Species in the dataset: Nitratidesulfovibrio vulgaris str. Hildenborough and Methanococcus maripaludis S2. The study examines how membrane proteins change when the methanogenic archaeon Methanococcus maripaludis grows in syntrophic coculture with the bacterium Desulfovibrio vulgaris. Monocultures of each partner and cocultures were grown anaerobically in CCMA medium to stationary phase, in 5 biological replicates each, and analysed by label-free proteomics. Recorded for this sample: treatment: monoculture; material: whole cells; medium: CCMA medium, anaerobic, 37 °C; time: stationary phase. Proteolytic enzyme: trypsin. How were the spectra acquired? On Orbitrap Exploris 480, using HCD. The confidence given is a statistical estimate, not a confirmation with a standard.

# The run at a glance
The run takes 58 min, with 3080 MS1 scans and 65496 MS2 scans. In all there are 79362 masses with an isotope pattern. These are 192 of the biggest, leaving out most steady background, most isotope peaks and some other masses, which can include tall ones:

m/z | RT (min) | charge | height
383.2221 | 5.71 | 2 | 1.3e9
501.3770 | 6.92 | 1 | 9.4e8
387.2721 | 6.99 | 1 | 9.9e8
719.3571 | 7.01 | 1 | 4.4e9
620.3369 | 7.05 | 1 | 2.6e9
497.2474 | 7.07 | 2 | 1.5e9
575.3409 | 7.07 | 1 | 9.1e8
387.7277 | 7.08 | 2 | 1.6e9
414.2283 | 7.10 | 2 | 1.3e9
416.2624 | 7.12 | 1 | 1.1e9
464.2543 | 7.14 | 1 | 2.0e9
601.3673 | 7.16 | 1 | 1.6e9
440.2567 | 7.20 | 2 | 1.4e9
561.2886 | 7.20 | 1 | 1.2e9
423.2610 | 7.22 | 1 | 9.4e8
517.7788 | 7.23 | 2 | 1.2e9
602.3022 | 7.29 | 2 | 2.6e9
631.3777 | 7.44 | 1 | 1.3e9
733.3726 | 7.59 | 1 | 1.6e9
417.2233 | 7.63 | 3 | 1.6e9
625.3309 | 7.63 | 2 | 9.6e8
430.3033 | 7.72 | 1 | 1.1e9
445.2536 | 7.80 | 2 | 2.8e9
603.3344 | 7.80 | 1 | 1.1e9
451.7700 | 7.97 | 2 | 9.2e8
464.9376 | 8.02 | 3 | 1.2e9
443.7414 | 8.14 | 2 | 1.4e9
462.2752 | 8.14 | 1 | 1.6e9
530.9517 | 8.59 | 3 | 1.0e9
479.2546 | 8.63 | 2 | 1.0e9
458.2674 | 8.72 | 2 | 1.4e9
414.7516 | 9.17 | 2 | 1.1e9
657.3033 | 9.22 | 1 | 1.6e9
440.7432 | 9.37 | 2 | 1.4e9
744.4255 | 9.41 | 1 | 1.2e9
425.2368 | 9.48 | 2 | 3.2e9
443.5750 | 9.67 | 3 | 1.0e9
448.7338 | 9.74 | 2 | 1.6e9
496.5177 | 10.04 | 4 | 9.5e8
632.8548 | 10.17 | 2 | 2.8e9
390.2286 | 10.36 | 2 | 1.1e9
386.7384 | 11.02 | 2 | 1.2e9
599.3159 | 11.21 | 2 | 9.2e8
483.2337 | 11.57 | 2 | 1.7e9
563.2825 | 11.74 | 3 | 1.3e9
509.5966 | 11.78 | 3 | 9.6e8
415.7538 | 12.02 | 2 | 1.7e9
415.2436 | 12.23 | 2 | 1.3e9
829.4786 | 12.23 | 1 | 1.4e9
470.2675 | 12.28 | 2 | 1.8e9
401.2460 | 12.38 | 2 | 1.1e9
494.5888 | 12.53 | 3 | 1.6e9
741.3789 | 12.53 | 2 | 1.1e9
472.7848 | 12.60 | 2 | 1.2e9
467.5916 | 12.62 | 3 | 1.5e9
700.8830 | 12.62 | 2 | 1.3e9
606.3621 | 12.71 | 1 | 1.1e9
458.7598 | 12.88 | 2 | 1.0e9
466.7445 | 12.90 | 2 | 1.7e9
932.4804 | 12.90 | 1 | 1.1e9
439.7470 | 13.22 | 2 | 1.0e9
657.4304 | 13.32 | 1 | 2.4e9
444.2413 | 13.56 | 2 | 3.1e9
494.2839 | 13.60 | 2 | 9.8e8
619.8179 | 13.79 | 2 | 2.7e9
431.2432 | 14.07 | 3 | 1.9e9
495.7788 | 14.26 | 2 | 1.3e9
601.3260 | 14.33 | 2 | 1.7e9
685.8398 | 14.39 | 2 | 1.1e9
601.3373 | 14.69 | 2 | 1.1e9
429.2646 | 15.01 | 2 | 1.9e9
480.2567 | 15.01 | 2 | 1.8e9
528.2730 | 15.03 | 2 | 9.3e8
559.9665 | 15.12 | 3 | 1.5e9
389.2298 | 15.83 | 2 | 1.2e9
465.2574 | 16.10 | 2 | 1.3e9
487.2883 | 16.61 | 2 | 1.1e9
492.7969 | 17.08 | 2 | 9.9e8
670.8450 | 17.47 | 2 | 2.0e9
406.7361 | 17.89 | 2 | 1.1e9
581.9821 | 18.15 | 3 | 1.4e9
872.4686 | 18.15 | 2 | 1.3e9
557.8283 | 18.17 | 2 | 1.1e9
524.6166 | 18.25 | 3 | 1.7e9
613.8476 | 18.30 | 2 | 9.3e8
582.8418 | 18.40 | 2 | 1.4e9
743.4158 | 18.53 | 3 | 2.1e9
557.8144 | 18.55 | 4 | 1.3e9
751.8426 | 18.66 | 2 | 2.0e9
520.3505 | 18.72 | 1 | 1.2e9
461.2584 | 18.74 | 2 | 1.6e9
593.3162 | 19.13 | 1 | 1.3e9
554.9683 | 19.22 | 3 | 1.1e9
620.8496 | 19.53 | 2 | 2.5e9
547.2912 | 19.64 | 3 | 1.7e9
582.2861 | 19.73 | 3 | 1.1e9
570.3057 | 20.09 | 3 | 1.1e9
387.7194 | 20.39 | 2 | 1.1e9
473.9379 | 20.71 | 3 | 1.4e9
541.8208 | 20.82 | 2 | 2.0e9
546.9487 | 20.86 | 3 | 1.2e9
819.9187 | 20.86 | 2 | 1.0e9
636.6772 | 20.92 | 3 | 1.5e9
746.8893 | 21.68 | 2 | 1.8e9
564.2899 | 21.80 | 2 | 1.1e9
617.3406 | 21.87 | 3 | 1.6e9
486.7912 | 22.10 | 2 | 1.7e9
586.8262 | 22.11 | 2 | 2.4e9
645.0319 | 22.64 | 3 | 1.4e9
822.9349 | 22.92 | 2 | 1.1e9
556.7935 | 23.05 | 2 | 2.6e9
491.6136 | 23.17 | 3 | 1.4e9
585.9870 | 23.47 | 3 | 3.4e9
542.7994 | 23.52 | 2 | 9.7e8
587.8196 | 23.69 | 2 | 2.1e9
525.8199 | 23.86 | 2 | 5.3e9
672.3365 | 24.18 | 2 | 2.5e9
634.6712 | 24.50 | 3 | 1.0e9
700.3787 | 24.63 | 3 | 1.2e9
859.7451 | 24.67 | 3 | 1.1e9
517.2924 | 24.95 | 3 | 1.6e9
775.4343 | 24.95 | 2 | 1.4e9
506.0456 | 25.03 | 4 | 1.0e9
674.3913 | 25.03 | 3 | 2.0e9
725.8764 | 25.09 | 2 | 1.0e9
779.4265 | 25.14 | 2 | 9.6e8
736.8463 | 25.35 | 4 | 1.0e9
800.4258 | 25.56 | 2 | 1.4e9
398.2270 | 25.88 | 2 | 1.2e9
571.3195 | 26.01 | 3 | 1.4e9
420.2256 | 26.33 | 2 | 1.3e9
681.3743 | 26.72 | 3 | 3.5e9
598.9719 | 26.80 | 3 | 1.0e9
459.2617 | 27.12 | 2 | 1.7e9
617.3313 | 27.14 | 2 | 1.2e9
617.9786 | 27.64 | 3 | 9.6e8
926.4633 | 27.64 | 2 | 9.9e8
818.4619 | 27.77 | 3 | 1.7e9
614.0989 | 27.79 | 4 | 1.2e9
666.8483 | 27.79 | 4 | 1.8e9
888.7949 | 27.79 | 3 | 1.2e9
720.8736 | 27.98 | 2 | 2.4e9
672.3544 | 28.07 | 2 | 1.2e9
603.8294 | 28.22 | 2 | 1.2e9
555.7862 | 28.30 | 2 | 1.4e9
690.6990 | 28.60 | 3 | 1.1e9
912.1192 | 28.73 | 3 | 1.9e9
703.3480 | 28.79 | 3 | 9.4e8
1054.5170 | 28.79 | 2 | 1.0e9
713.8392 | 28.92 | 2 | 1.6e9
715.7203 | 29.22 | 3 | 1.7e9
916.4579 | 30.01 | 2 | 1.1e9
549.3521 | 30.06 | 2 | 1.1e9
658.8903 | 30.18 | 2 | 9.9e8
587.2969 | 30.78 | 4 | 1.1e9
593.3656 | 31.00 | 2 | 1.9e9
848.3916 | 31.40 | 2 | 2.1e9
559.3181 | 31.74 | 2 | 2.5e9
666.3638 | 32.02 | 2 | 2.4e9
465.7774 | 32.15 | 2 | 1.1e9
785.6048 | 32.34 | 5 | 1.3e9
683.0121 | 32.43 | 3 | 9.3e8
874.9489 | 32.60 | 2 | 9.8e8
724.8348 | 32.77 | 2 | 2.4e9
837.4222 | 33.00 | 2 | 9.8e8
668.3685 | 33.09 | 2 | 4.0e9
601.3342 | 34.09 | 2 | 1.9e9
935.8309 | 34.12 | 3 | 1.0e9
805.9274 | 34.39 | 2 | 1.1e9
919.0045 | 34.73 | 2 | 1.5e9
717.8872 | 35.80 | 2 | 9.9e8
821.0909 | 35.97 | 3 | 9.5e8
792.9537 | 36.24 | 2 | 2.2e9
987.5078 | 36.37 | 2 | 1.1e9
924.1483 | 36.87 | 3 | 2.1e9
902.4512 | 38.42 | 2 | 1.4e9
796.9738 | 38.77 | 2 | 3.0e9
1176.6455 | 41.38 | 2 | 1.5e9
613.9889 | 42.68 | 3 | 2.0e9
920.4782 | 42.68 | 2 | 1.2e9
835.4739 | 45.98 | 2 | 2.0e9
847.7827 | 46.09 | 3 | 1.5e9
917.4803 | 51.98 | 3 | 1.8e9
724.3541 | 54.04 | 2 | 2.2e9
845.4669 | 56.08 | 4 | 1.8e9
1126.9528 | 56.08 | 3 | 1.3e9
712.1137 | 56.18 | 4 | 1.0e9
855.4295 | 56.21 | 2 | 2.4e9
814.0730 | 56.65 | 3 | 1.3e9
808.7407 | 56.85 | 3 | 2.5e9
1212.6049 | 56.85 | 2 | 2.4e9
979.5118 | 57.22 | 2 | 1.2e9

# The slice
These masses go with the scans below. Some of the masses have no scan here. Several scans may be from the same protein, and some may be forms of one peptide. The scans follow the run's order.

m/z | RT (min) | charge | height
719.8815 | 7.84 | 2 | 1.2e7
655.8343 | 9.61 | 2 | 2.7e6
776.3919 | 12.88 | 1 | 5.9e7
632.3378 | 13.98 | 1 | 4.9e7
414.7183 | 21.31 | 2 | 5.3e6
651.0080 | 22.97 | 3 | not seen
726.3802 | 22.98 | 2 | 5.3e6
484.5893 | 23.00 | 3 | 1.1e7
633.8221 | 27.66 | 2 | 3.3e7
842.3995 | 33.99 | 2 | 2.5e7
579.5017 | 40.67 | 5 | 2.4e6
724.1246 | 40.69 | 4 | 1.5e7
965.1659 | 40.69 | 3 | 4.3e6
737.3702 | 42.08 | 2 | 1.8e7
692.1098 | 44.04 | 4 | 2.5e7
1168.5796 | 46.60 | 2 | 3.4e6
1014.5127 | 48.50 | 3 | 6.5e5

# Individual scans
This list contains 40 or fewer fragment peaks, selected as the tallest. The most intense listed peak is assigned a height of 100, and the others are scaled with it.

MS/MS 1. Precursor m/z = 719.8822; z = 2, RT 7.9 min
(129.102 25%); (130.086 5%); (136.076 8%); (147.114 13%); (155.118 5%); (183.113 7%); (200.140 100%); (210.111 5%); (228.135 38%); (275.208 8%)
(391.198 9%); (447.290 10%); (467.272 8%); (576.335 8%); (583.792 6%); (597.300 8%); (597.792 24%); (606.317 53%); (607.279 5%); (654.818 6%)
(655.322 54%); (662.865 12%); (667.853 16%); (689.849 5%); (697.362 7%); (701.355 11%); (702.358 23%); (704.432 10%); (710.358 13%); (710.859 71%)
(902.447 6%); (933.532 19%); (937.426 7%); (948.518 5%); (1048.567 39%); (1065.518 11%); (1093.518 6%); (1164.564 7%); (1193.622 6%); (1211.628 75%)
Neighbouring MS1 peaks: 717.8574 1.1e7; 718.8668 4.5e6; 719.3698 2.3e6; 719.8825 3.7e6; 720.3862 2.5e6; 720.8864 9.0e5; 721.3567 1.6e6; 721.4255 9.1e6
Peak assignments: y1 +K at 147.11, y2 +K at 275.21, y4 +TA at 447.29, y5 +E at 576.34, y6 +K at 704.43, y8 +TQ at 933.53, y8^2+ at 467.27, y9 +D at 1048.57, y10 +Y at 1211.63, y10^2+ at 606.32, y11^2+ +I at 662.87, b2 +NI at 228.14, b3 +Y at 391.20, b5 +DT at 607.28, b9 at 1093.52, b10 +A at 1164.56, y1-H2O at 129.10, y1-NH3 at 130.09, y10-H2O at 1193.62, a2 at 200.14, a9 at 1065.52, imm Y at 136.08
Sequence: NIYDTQKETAKK
Estimated confidence: firm
Could also be: none found
From: Phytoene dehydrogenase-like protein (MMP0146, Q6M0X2)

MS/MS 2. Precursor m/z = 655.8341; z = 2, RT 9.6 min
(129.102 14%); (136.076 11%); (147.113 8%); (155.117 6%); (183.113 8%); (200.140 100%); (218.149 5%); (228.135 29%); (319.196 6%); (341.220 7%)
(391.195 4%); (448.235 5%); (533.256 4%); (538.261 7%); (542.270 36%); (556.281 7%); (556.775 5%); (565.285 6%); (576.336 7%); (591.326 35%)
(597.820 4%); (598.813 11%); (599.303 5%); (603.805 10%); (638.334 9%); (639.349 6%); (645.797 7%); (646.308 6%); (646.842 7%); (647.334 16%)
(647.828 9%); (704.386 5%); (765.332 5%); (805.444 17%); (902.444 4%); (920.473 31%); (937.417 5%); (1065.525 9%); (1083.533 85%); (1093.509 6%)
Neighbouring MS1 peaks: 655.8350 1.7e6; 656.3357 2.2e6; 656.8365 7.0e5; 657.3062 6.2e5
Against scan 1, this peptide measures about 128.10 Da lighter. Shared peaks include scan 1's b2, b3, b9 and y1. Shifted by that mass: scan 1's y4 to 319.20 (y3 here), y5 to 448.24 (y4 here), y6 to 576.34 (y5 here), y8 to 805.44 (y7 here), y9 to 920.47 (y8 here).
Peak assignments: y1 +K at 147.11, y2 +A at 218.15, y3 +T at 319.20, y4 +E at 448.24, y5 +K at 576.34, y6 +Q at 704.39, y7 +T at 805.44, y8 +D at 920.47, y9 +Y at 1083.53, y9^2+ at 542.27, y10^2+ +I at 598.81, b2 +NI at 228.14, b3 +Y at 391.20, b9 at 1093.51, y1-H2O at 129.10, y8-H2O at 902.44, y9-H2O at 1065.53, y9-H2O^2+ at 533.26, b9-H2O^2+ at 538.26, a2 at 200.14, imm Y at 136.08
Sequence: NIYDTQKETAK
Estimated confidence: firm
Could also be: none found
From: Phytoene dehydrogenase-like protein (MMP0146, Q6M0X2)

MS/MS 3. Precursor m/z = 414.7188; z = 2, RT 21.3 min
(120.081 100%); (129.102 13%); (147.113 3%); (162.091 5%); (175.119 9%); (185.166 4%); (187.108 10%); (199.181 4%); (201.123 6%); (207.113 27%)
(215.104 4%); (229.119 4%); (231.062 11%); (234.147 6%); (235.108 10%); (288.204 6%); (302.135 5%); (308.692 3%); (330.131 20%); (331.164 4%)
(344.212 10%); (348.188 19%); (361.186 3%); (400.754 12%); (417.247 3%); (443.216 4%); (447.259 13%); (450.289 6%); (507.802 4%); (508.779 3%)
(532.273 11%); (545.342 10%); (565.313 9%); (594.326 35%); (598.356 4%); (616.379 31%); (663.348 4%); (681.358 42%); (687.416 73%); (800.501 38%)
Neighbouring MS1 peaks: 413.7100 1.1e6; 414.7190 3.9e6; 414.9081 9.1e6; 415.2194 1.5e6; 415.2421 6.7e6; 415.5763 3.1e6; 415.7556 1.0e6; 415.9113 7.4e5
Peak assignments: y1 +K at 147.11, y2 +S at 234.15, y3 +N at 348.19, y4 +V at 447.26, y5 +F at 594.33, y6 +S at 681.36, b2 +FS at 235.11, y1-H2O at 129.10, y3-NH3 at 331.16, y6-H2O at 663.35, a2 at 207.11, int(FVN) at 361.19, imm F at 120.08
Sequence: FSFVNSK
Estimated confidence: firm
Could also be: none found
From: Phytoene dehydrogenase-like protein (MMP0146, Q6M0X2)

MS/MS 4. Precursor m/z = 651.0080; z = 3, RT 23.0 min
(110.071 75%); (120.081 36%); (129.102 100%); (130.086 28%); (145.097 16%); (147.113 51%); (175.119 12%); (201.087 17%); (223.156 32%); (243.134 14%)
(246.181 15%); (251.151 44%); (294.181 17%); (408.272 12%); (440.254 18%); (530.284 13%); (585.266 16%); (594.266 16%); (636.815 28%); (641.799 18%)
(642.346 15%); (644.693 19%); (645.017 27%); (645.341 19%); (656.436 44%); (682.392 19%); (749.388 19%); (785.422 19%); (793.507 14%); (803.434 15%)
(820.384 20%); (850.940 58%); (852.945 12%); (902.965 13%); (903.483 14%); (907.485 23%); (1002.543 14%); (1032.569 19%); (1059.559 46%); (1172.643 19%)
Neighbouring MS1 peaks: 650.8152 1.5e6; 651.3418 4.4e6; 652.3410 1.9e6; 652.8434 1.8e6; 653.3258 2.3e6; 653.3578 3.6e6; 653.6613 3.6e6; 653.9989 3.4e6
Peak assignments: y1 +K at 147.11, y9 at 1032.57, y14^2+ at 785.42, y15^2+ +M at 850.94, y16^2+ +L at 907.49, b2 +HL at 251.15, b7 at 820.38, b16^2+ at 902.97, y1-H2O at 129.10, y1-NH3 at 130.09, a2 at 223.16, prec-NH3^3+ at 645.34, imm H at 110.07, imm F at 120.08
Sequence: HLMGFSFVNSKKEDALK
Estimated confidence: good
Could also be: none found
From: Phytoene dehydrogenase-like protein (MMP0146, Q6M0X2)

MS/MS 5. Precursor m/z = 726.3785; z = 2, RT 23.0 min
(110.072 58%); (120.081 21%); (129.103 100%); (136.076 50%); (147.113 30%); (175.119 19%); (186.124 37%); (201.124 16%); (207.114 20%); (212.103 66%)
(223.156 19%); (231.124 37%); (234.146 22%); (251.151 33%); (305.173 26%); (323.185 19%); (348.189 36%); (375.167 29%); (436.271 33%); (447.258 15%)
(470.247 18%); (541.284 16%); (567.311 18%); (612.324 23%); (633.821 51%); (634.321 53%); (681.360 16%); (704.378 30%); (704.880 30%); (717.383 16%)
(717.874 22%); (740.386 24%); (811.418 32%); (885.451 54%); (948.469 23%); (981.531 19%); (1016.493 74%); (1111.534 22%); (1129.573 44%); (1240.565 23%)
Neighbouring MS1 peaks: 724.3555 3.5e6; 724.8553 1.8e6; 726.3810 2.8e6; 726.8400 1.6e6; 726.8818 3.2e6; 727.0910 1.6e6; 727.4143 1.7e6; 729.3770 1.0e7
Compared with scan 3, the neutral mass is about 623.32 Da heavier. Shared peaks include scan 3's y1, y2, y3, y4 and y6.
Peak assignments: y1 +K at 147.11, y2 +S at 234.15, y3 +N at 348.19, y4 +V at 447.26, y6 +SF at 681.36, y8 +GF at 885.45, y9 +M at 1016.49, y10 +L at 1129.57, y11^2+ +H at 633.82, b2 +GK at 186.12, b3 +H at 323.19, b4 +L at 436.27, b5 +M at 567.31, y1-H2O at 129.10, b3-H2O at 305.17, prec-NH3^2+ at 717.87, int(HL-CO) at 223.16, int(HL) at 251.15, imm H at 110.07, imm F at 120.08, y11^2+ 13C at 634.32
Sequence: GKHLMGFSFVNSK
Estimated confidence: firm
Could also be: none found
From: Phytoene dehydrogenase-like protein (MMP0146, Q6M0X2)

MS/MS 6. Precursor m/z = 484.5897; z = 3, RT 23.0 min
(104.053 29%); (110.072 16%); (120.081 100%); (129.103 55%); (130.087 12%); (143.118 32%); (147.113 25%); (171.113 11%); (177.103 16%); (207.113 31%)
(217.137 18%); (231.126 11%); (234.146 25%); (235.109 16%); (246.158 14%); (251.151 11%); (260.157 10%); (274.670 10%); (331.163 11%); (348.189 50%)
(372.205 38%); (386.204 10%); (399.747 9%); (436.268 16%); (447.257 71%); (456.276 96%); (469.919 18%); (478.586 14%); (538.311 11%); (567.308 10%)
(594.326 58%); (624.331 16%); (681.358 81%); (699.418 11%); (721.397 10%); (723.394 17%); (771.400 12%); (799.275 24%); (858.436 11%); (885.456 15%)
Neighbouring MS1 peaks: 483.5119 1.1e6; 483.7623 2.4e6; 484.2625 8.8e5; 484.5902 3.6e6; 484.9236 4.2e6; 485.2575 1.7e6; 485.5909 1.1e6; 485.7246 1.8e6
The same neutral mass as scan 5, in a different charge state and at about the same time. Recurring here: scan 5's b4, b5, y1, y2, y3, y4, y6 and y8.
Peak assignments: y1 +K at 147.11, y2 +S at 234.15, y3 +N at 348.19, y4 +V at 447.26, y5 +F at 594.33, y6 +S at 681.36, y8 +GF at 885.46, b4 at 436.27, b5 +M at 567.31, b6 +G at 624.33, b7 +F at 771.40, b7^2+ at 386.20, b8 +S at 858.44, y1-H2O at 129.10, y1-NH3 at 130.09, y3-NH3 at 331.16, prec-H2O^3+ at 478.59, int(FS-CO) at 207.11, int(FS) at 235.11, int(HL) at 251.15, imm M at 104.05, imm H at 110.07, imm F at 120.08
Sequence: GKHLMGFSFVNSK
Estimated confidence: firm
Could also be: none found
From: Phytoene dehydrogenase-like protein (MMP0146, Q6M0X2)

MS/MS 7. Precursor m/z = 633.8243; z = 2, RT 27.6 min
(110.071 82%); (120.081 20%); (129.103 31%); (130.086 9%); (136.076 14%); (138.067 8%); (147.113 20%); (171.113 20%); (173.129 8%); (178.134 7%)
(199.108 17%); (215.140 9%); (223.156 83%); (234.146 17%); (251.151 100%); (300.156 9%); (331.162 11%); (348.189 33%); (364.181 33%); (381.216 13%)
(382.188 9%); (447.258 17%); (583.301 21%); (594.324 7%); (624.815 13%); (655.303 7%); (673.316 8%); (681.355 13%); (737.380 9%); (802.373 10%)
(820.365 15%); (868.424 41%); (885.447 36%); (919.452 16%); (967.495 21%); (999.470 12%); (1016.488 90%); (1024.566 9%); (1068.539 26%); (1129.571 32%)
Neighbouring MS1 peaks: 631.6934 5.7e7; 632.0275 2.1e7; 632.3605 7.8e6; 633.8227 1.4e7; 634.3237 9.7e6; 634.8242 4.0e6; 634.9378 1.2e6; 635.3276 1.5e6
Relative to scan 5, the neutral mass is about 185.11 Da lighter. Recurring here: scan 5's y1, y2, y3, y4, y6, y8, y9 and y10.
Peak assignments: y1 +K at 147.11, y2 +S at 234.15, y3 +N at 348.19, y4 +V at 447.26, y5 +F at 594.32, y6 +S at 681.36, y8 +GF at 885.45, y9 +M at 1016.49, y10 +L at 1129.57, b2 +HL at 251.15, b3 +M at 382.19, b6 +GFS at 673.32, b8 +FV at 919.45, y1-H2O at 129.10, y1-NH3 at 130.09, y3-NH3 at 331.16, y8-NH3 at 868.42, y9-NH3 at 999.47, b3-H2O at 364.18, b6-H2O at 655.30, b7-H2O at 802.37, a2 at 223.16, prec-H2O^2+ at 624.82, imm H at 110.07, imm F at 120.08
Sequence: HLMGFSFVNSK
Estimated confidence: firm
Could also be: none found
From: Phytoene dehydrogenase-like protein (MMP0146, Q6M0X2)

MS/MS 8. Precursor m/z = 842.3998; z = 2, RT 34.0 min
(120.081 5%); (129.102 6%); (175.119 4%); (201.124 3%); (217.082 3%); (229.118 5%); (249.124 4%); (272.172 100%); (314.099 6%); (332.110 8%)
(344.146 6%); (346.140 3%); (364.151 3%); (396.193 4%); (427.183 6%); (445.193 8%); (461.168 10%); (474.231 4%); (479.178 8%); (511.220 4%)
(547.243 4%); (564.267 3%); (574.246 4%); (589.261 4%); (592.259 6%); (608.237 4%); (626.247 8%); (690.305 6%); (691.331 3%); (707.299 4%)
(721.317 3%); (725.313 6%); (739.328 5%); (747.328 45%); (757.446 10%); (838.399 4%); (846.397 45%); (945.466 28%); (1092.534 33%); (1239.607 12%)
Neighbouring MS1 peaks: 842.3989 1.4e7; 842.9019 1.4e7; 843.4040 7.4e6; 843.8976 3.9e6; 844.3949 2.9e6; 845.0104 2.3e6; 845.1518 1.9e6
Peak assignments: y1 +R at 175.12, y2 +P at 272.17, y4 +SD at 474.23, y5 +D at 589.26, y6 +T at 690.31, y7 +G at 747.33, y8 +V at 846.40, y9 +V at 945.47, y10 +F at 1092.53, y11 +F at 1239.61, b2 +ID at 229.12, b3 +D at 344.15, b4 +T at 445.19, b5 +F at 592.26, b6 +F at 739.33, b7 +V at 838.40, b4-H2O at 427.18, b5-H2O at 574.25, b6-H2O at 721.32, a2 at 201.12, a5 at 564.27, int(DT) at 217.08, int(TF) at 249.12, int(DDT-H2O) at 314.10, int(DDT) at 332.11, int(DTF-H2O) at 346.14, int(DTF) at 364.15, int(TFF) at 396.19, int(DDTF) at 479.18, int(DTFF) at 511.22, imm F at 120.08
Sequence: IDDTFFVVGTDSDPR
Estimated confidence: firm
Could also be: none found
From: Phytoene dehydrogenase-like protein (MMP0146, Q6M0X2)

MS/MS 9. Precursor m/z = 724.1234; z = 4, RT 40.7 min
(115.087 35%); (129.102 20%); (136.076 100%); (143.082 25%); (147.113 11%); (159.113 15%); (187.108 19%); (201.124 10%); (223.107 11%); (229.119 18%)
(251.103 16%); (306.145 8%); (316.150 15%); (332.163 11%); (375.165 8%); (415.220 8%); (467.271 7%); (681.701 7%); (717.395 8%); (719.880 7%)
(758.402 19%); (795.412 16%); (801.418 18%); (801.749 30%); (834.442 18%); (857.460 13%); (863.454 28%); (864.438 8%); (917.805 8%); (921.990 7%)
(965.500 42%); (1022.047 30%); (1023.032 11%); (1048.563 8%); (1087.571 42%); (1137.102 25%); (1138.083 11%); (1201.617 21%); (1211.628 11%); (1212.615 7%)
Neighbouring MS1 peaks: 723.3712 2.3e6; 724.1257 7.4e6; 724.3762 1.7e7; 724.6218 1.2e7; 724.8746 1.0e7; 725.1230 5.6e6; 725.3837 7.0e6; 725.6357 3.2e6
Relative to scan 1, the neutral mass is about 1454.71 Da heavier. Recurring here: that scan's y1, y8^2+, y9 and y10.
Peak assignments: y1 +K at 147.11, y8^2+ at 467.27, y9 +D at 1048.56, y10 +Y at 1211.63, y12^2+ +NI at 719.88, y14^2+ +FK at 857.46, y15^2+ +E at 921.99, y16^2+ +S at 965.50, y17^2+ +L at 1022.05, y17^3+ at 681.70, y18^2+ +M at 1087.57, y19^2+ +V at 1137.10, y19^3+ at 758.40, y20^2+ +E at 1201.62, y20^3+ at 801.42, y21^3+ +V at 834.44, y22^3+ +S at 863.45, y23^3+ +Y at 917.81, b2 +AA at 143.08, b3 +Y at 306.15, y1-H2O at 129.10, b4-H2O at 375.17, a2 at 115.09, int(SV-CO) at 159.11, int(SV) at 187.11, int(LS) at 201.12, int(YS-CO) at 223.11, int(VE) at 229.12, int(YS) at 251.10, int(SVE) at 316.15, int(MLS) at 332.16, int(SVEV) at 415.22, imm Y at 136.08, y20^3+ 13C at 801.75
Sequence: AAYSVEVMLSEFKNIYDTQKETAKK
Estimated confidence: firm
Could also be: none found
From: Phytoene dehydrogenase-like protein (MMP0146, Q6M0X2)

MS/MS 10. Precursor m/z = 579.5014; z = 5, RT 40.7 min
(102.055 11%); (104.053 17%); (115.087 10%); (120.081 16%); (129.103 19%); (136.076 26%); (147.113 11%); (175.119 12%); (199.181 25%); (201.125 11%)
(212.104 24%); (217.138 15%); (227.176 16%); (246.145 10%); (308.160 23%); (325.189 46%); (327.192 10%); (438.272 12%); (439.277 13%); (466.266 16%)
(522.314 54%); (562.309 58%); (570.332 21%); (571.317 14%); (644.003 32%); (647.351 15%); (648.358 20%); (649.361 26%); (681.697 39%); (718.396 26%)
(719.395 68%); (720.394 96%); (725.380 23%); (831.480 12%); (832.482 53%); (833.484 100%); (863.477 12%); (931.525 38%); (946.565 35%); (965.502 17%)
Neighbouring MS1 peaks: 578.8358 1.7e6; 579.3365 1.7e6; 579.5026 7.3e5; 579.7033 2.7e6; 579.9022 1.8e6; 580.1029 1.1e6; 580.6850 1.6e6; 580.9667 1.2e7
Same neutral mass as scan 9, in a different charge state and at about the same time. Shared peaks include scan 9's y1, y16^2+ and y17^3+.
Peak assignments: y1 +K at 147.11, y7 at 832.48, y16^2+ at 965.50, y16^3+ at 644.00, y17^3+ +L at 681.70, y18^3+ +M at 725.38, y1-H2O at 129.10, a2 at 115.09, imm E at 102.06, imm M at 104.05, imm F at 120.08, imm Y at 136.08
Sequence: AAYSVEVMLSEFKNIYDTQKETAKK
Estimated confidence: tentative
Could also be: none found
From: Phytoene dehydrogenase-like protein (MMP0146, Q6M0X2), if the peptide is right
Likely interfering peptide: NPLLADLMLR, 2+, precursor 578.34. Ions: y1 at 175.12, b2 at 212.10, b3 at 325.19, b4 at 438.27, y5 at 647.35, y6 at 718.40, y7 at 831.48

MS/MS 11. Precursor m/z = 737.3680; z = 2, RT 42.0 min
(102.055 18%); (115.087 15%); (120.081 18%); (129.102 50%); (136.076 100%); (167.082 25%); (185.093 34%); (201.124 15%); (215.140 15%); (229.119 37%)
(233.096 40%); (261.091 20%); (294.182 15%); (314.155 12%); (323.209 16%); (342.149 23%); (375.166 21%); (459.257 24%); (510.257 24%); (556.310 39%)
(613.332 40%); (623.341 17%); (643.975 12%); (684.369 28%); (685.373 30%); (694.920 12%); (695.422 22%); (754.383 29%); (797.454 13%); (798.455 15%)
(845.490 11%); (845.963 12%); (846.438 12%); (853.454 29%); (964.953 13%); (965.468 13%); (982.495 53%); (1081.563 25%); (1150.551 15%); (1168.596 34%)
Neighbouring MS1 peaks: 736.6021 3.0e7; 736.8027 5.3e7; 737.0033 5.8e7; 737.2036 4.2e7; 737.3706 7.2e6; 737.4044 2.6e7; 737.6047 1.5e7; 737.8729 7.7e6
Peak assignments: y2 +FK at 294.18, y4 +SE at 510.26, y5 +L at 623.34, y6 +M at 754.38, y7 +V at 853.45, y8 +E at 982.50, y9 +V at 1081.56, y10 +S at 1168.60, y1-H2O at 129.10, y8-NH3 at 965.47, b4-H2O at 375.17, a2 at 115.09, imm E at 102.06, imm F at 120.08, imm Y at 136.08
Sequence: AAYSVEVMLSEFK
Estimated confidence: firm
Could also be: none found
From: Phytoene dehydrogenase-like protein (MMP0146, Q6M0X2)

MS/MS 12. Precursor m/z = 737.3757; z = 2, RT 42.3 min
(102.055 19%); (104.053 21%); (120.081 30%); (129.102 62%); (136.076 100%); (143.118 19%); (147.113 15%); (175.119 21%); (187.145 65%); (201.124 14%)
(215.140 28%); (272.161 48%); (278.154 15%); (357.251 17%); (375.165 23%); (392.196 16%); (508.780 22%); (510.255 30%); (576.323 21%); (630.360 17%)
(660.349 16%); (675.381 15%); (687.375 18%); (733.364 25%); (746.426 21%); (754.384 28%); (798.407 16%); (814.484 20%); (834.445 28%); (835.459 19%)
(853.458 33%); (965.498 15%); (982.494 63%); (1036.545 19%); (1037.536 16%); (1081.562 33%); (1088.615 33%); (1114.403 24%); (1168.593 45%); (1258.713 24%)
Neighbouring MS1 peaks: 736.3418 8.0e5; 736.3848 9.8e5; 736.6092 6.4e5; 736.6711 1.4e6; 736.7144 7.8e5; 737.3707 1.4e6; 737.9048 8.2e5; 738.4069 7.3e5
Same precursor as scan 11 and at about the same time. Shared peaks include scan 11's y4, y6, y7, y8, y9 and y10.
Peak assignments: y1 +K at 147.11, y4 +SEF at 510.26, y6 +ML at 754.38, y7 +V at 853.46, y8 +E at 982.49, y9 +V at 1081.56, y10 +S at 1168.59, y1-H2O at 129.10, b4-H2O at 375.17, a3 at 278.15, imm E at 102.06, imm M at 104.05, imm F at 120.08, imm Y at 136.08
Sequence: AAYSVEVMLSEFK
Estimated confidence: firm
Could also be: none found
From: Phytoene dehydrogenase-like protein (MMP0146, Q6M0X2)

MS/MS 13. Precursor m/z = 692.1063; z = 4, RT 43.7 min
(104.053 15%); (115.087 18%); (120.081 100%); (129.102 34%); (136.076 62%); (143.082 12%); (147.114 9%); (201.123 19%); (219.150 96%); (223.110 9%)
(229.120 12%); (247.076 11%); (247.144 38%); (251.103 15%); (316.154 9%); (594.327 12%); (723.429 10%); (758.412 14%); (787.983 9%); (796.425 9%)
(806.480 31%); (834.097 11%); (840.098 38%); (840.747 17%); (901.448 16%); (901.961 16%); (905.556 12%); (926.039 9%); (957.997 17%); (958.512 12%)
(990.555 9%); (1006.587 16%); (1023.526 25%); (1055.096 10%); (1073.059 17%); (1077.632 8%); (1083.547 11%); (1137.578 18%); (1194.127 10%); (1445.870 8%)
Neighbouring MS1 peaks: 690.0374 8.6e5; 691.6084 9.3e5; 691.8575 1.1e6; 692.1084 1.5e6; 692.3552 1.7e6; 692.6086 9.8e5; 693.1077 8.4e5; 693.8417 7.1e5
Compared with scan 9, this peptide measures about 128.07 Da lighter. The peaks in common include scan 9's b2 and y1. Shifted by that mass, divided by the ion's charge: scan 9's y10 to 1083.55 (y9 here), y16^2+ to 901.45 (y15^2+ here), y17^2+ to 958.00 (y16^2+ here), y18^2+ to 1023.53 (y17^2+ here), y19^2+ to 1073.06 (y18^2+ here).
Peak assignments: y1 +K at 147.11, y9 at 1083.55, y15^2+ at 901.45, y16^2+ +L at 958.00, y17^2+ +M at 1023.53, y18^2+ +V at 1073.06, y19^2+ +E at 1137.58, b2 +AA at 143.08, y1-H2O at 129.10, y2-NH3 at 201.12, a2 at 115.09, int(YS-CO) at 223.11, int(VE) at 229.12, int(YS) at 251.10, int(SVE) at 316.15, imm M at 104.05, imm F at 120.08, imm Y at 136.08
Sequence: AAYSVEVMLSEFKNIYDTQKETAK
Estimated confidence: good
Could also be: none found
From: Phytoene dehydrogenase-like protein (MMP0146, Q6M0X2)
Likely interfering peptide: FVMDYEEFEKPVTAATVLVKDGFK, 4+, precursor 691.61. Ions: b2 at 247.14, y5 at 594.33, y7 at 806.48, y8 at 905.56, y10 at 1077.63

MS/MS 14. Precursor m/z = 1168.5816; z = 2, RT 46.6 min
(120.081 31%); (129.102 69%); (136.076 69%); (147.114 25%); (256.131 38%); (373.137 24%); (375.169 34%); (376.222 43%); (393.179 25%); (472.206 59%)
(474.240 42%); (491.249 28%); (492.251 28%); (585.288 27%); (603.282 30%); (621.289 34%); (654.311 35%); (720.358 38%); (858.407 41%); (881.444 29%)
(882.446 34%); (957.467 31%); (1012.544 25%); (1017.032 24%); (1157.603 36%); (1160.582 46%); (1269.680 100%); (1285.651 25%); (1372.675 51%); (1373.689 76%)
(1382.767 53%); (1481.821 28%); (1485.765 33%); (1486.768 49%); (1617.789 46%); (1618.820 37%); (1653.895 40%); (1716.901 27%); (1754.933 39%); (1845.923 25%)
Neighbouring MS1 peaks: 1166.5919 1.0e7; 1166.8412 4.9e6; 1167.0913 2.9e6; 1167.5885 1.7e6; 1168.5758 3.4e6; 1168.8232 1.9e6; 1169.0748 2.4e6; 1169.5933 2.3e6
Relative to scan 9, the neutral mass is about 557.32 Da lighter. The peaks in common include that scan's y1. Shifted by that mass: scan 9's y9 to 491.25 (y4 here), y10 to 654.31 (y5 here).
Peak assignments: y1 +K at 147.11, y3 +TQ at 376.22, y4 +D at 491.25, y5 +Y at 654.31, y7 +NI at 881.44, y10 +EFK at 1285.65, y11 +S at 1372.68, y12 +L at 1485.77, b4 at 393.18, b5 +V at 492.25, b6 +E at 621.29, b7 +V at 720.36, b16 at 1845.92, y1-H2O at 129.10, b4-H2O at 375.17, b5-H2O at 474.24, b6-H2O at 603.28, imm F at 120.08, imm Y at 136.08, y11 13C at 1373.69, y12 13C at 1486.77
Sequence: AAYSVEVMLSEFKNIYDTQK
Estimated confidence: firm
Could also be: none found
From: Phytoene dehydrogenase-like protein (MMP0146, Q6M0X2)

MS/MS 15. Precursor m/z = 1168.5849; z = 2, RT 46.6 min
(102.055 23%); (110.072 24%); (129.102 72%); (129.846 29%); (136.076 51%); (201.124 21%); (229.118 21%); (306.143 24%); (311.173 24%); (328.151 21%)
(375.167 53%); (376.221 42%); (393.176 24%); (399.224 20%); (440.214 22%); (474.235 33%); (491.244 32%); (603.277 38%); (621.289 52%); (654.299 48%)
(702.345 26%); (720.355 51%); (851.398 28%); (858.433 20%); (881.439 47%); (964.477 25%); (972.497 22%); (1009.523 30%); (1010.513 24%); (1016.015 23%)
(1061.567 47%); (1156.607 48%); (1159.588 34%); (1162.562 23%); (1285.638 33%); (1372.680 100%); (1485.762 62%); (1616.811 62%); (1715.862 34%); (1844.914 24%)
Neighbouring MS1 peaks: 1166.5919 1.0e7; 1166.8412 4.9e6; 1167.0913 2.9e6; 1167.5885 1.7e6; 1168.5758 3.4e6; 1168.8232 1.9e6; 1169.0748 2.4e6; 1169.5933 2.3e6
The same precursor as scan 14 and at about the same time. Shared peaks include that scan's b7, y3, y4, y5, y7, y10, y11 and y12.
Peak assignments: y3 +TQK at 376.22, y4 +D at 491.24, y5 +Y at 654.30, y7 +NI at 881.44, y8 +K at 1009.52, y9 +F at 1156.61, y10 +E at 1285.64, y11 +S at 1372.68, y12 +L at 1485.76, y13 +M at 1616.81, y14 +V at 1715.86, y14^2+ at 858.43, y15 +E at 1844.91, y16^2+ +V at 972.50, y17^2+ +S at 1016.02, b3 +AAY at 306.14, b4 +S at 393.18, b6 +VE at 621.29, b7 +V at 720.36, b8 +M at 851.40, b9 +L at 964.48, y1-H2O at 129.10, b4-H2O at 375.17, b5-H2O at 474.24, b6-H2O at 603.28, b7-H2O at 702.35, b11-H2O at 1162.56, prec-H2O^2+ at 1159.59, int(LS) at 201.12, int(VE) at 229.12, imm E at 102.06, imm Y at 136.08
Sequence: AAYSVEVMLSEFKNIYDTQK
Estimated confidence: firm
Could also be: none found
From: Phytoene dehydrogenase-like protein (MMP0146, Q6M0X2)

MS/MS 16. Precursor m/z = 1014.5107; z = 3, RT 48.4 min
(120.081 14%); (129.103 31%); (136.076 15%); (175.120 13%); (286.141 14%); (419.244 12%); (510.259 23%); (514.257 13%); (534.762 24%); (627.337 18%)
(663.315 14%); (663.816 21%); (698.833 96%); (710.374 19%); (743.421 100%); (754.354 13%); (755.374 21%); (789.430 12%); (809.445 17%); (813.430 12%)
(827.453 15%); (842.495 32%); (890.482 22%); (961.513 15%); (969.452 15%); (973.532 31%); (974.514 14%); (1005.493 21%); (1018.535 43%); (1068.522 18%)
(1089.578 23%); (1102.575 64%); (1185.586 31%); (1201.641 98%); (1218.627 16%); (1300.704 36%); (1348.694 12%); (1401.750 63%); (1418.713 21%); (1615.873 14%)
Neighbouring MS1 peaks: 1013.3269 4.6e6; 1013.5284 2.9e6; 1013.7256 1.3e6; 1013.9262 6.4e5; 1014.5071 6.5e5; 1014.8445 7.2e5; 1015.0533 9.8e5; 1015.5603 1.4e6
Peak assignments: nothing assigned
Sequence: no reliable match

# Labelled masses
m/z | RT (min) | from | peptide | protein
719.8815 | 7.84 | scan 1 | NIYDTQKETAKK | Phytoene dehydrogenase-like protein (Q6M0X2)
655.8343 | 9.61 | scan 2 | NIYDTQKETAK | Phytoene dehydrogenase-like protein (Q6M0X2)
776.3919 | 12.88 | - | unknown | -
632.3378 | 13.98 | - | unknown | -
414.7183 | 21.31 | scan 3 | FSFVNSK | Phytoene dehydrogenase-like protein (Q6M0X2)
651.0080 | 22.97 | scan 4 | HLMGFSFVNSKKEDALK | Phytoene dehydrogenase-like protein (Q6M0X2)
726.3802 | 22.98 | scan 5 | GKHLMGFSFVNSK | Phytoene dehydrogenase-like protein (Q6M0X2)
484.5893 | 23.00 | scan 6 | GKHLMGFSFVNSK | Phytoene dehydrogenase-like protein (Q6M0X2)
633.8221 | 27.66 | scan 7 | HLMGFSFVNSK | Phytoene dehydrogenase-like protein (Q6M0X2)
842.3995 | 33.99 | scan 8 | IDDTFFVVGTDSDPR | Phytoene dehydrogenase-like protein (Q6M0X2)
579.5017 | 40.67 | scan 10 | AAYSVEVMLSEFKNIYDTQKETAKK (uncertain) | Phytoene dehydrogenase-like protein (Q6M0X2), if the peptide is right
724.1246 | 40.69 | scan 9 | AAYSVEVMLSEFKNIYDTQKETAKK | Phytoene dehydrogenase-like protein (Q6M0X2)
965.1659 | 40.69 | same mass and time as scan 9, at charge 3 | AAYSVEVMLSEFKNIYDTQKETAKK | Phytoene dehydrogenase-like protein (Q6M0X2)
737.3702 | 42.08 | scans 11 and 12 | AAYSVEVMLSEFK | Phytoene dehydrogenase-like protein (Q6M0X2)
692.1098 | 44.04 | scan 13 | AAYSVEVMLSEFKNIYDTQKETAK | Phytoene dehydrogenase-like protein (Q6M0X2)
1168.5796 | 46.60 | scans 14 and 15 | AAYSVEVMLSEFKNIYDTQK | Phytoene dehydrogenase-like protein (Q6M0X2)
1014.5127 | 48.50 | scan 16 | unknown | -

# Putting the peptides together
- Scans 1, 2, 3, 4, 5, 6, 7, 8, 9, 11, 12, 13, 14 and 15: 11 peptides of Phytoene dehydrogenase-like protein (MMP0146, Q6M0X2). These scans cover residues 366-384, 423-437 and 444-468 of its 468 residues. Scan 10 may belong here too.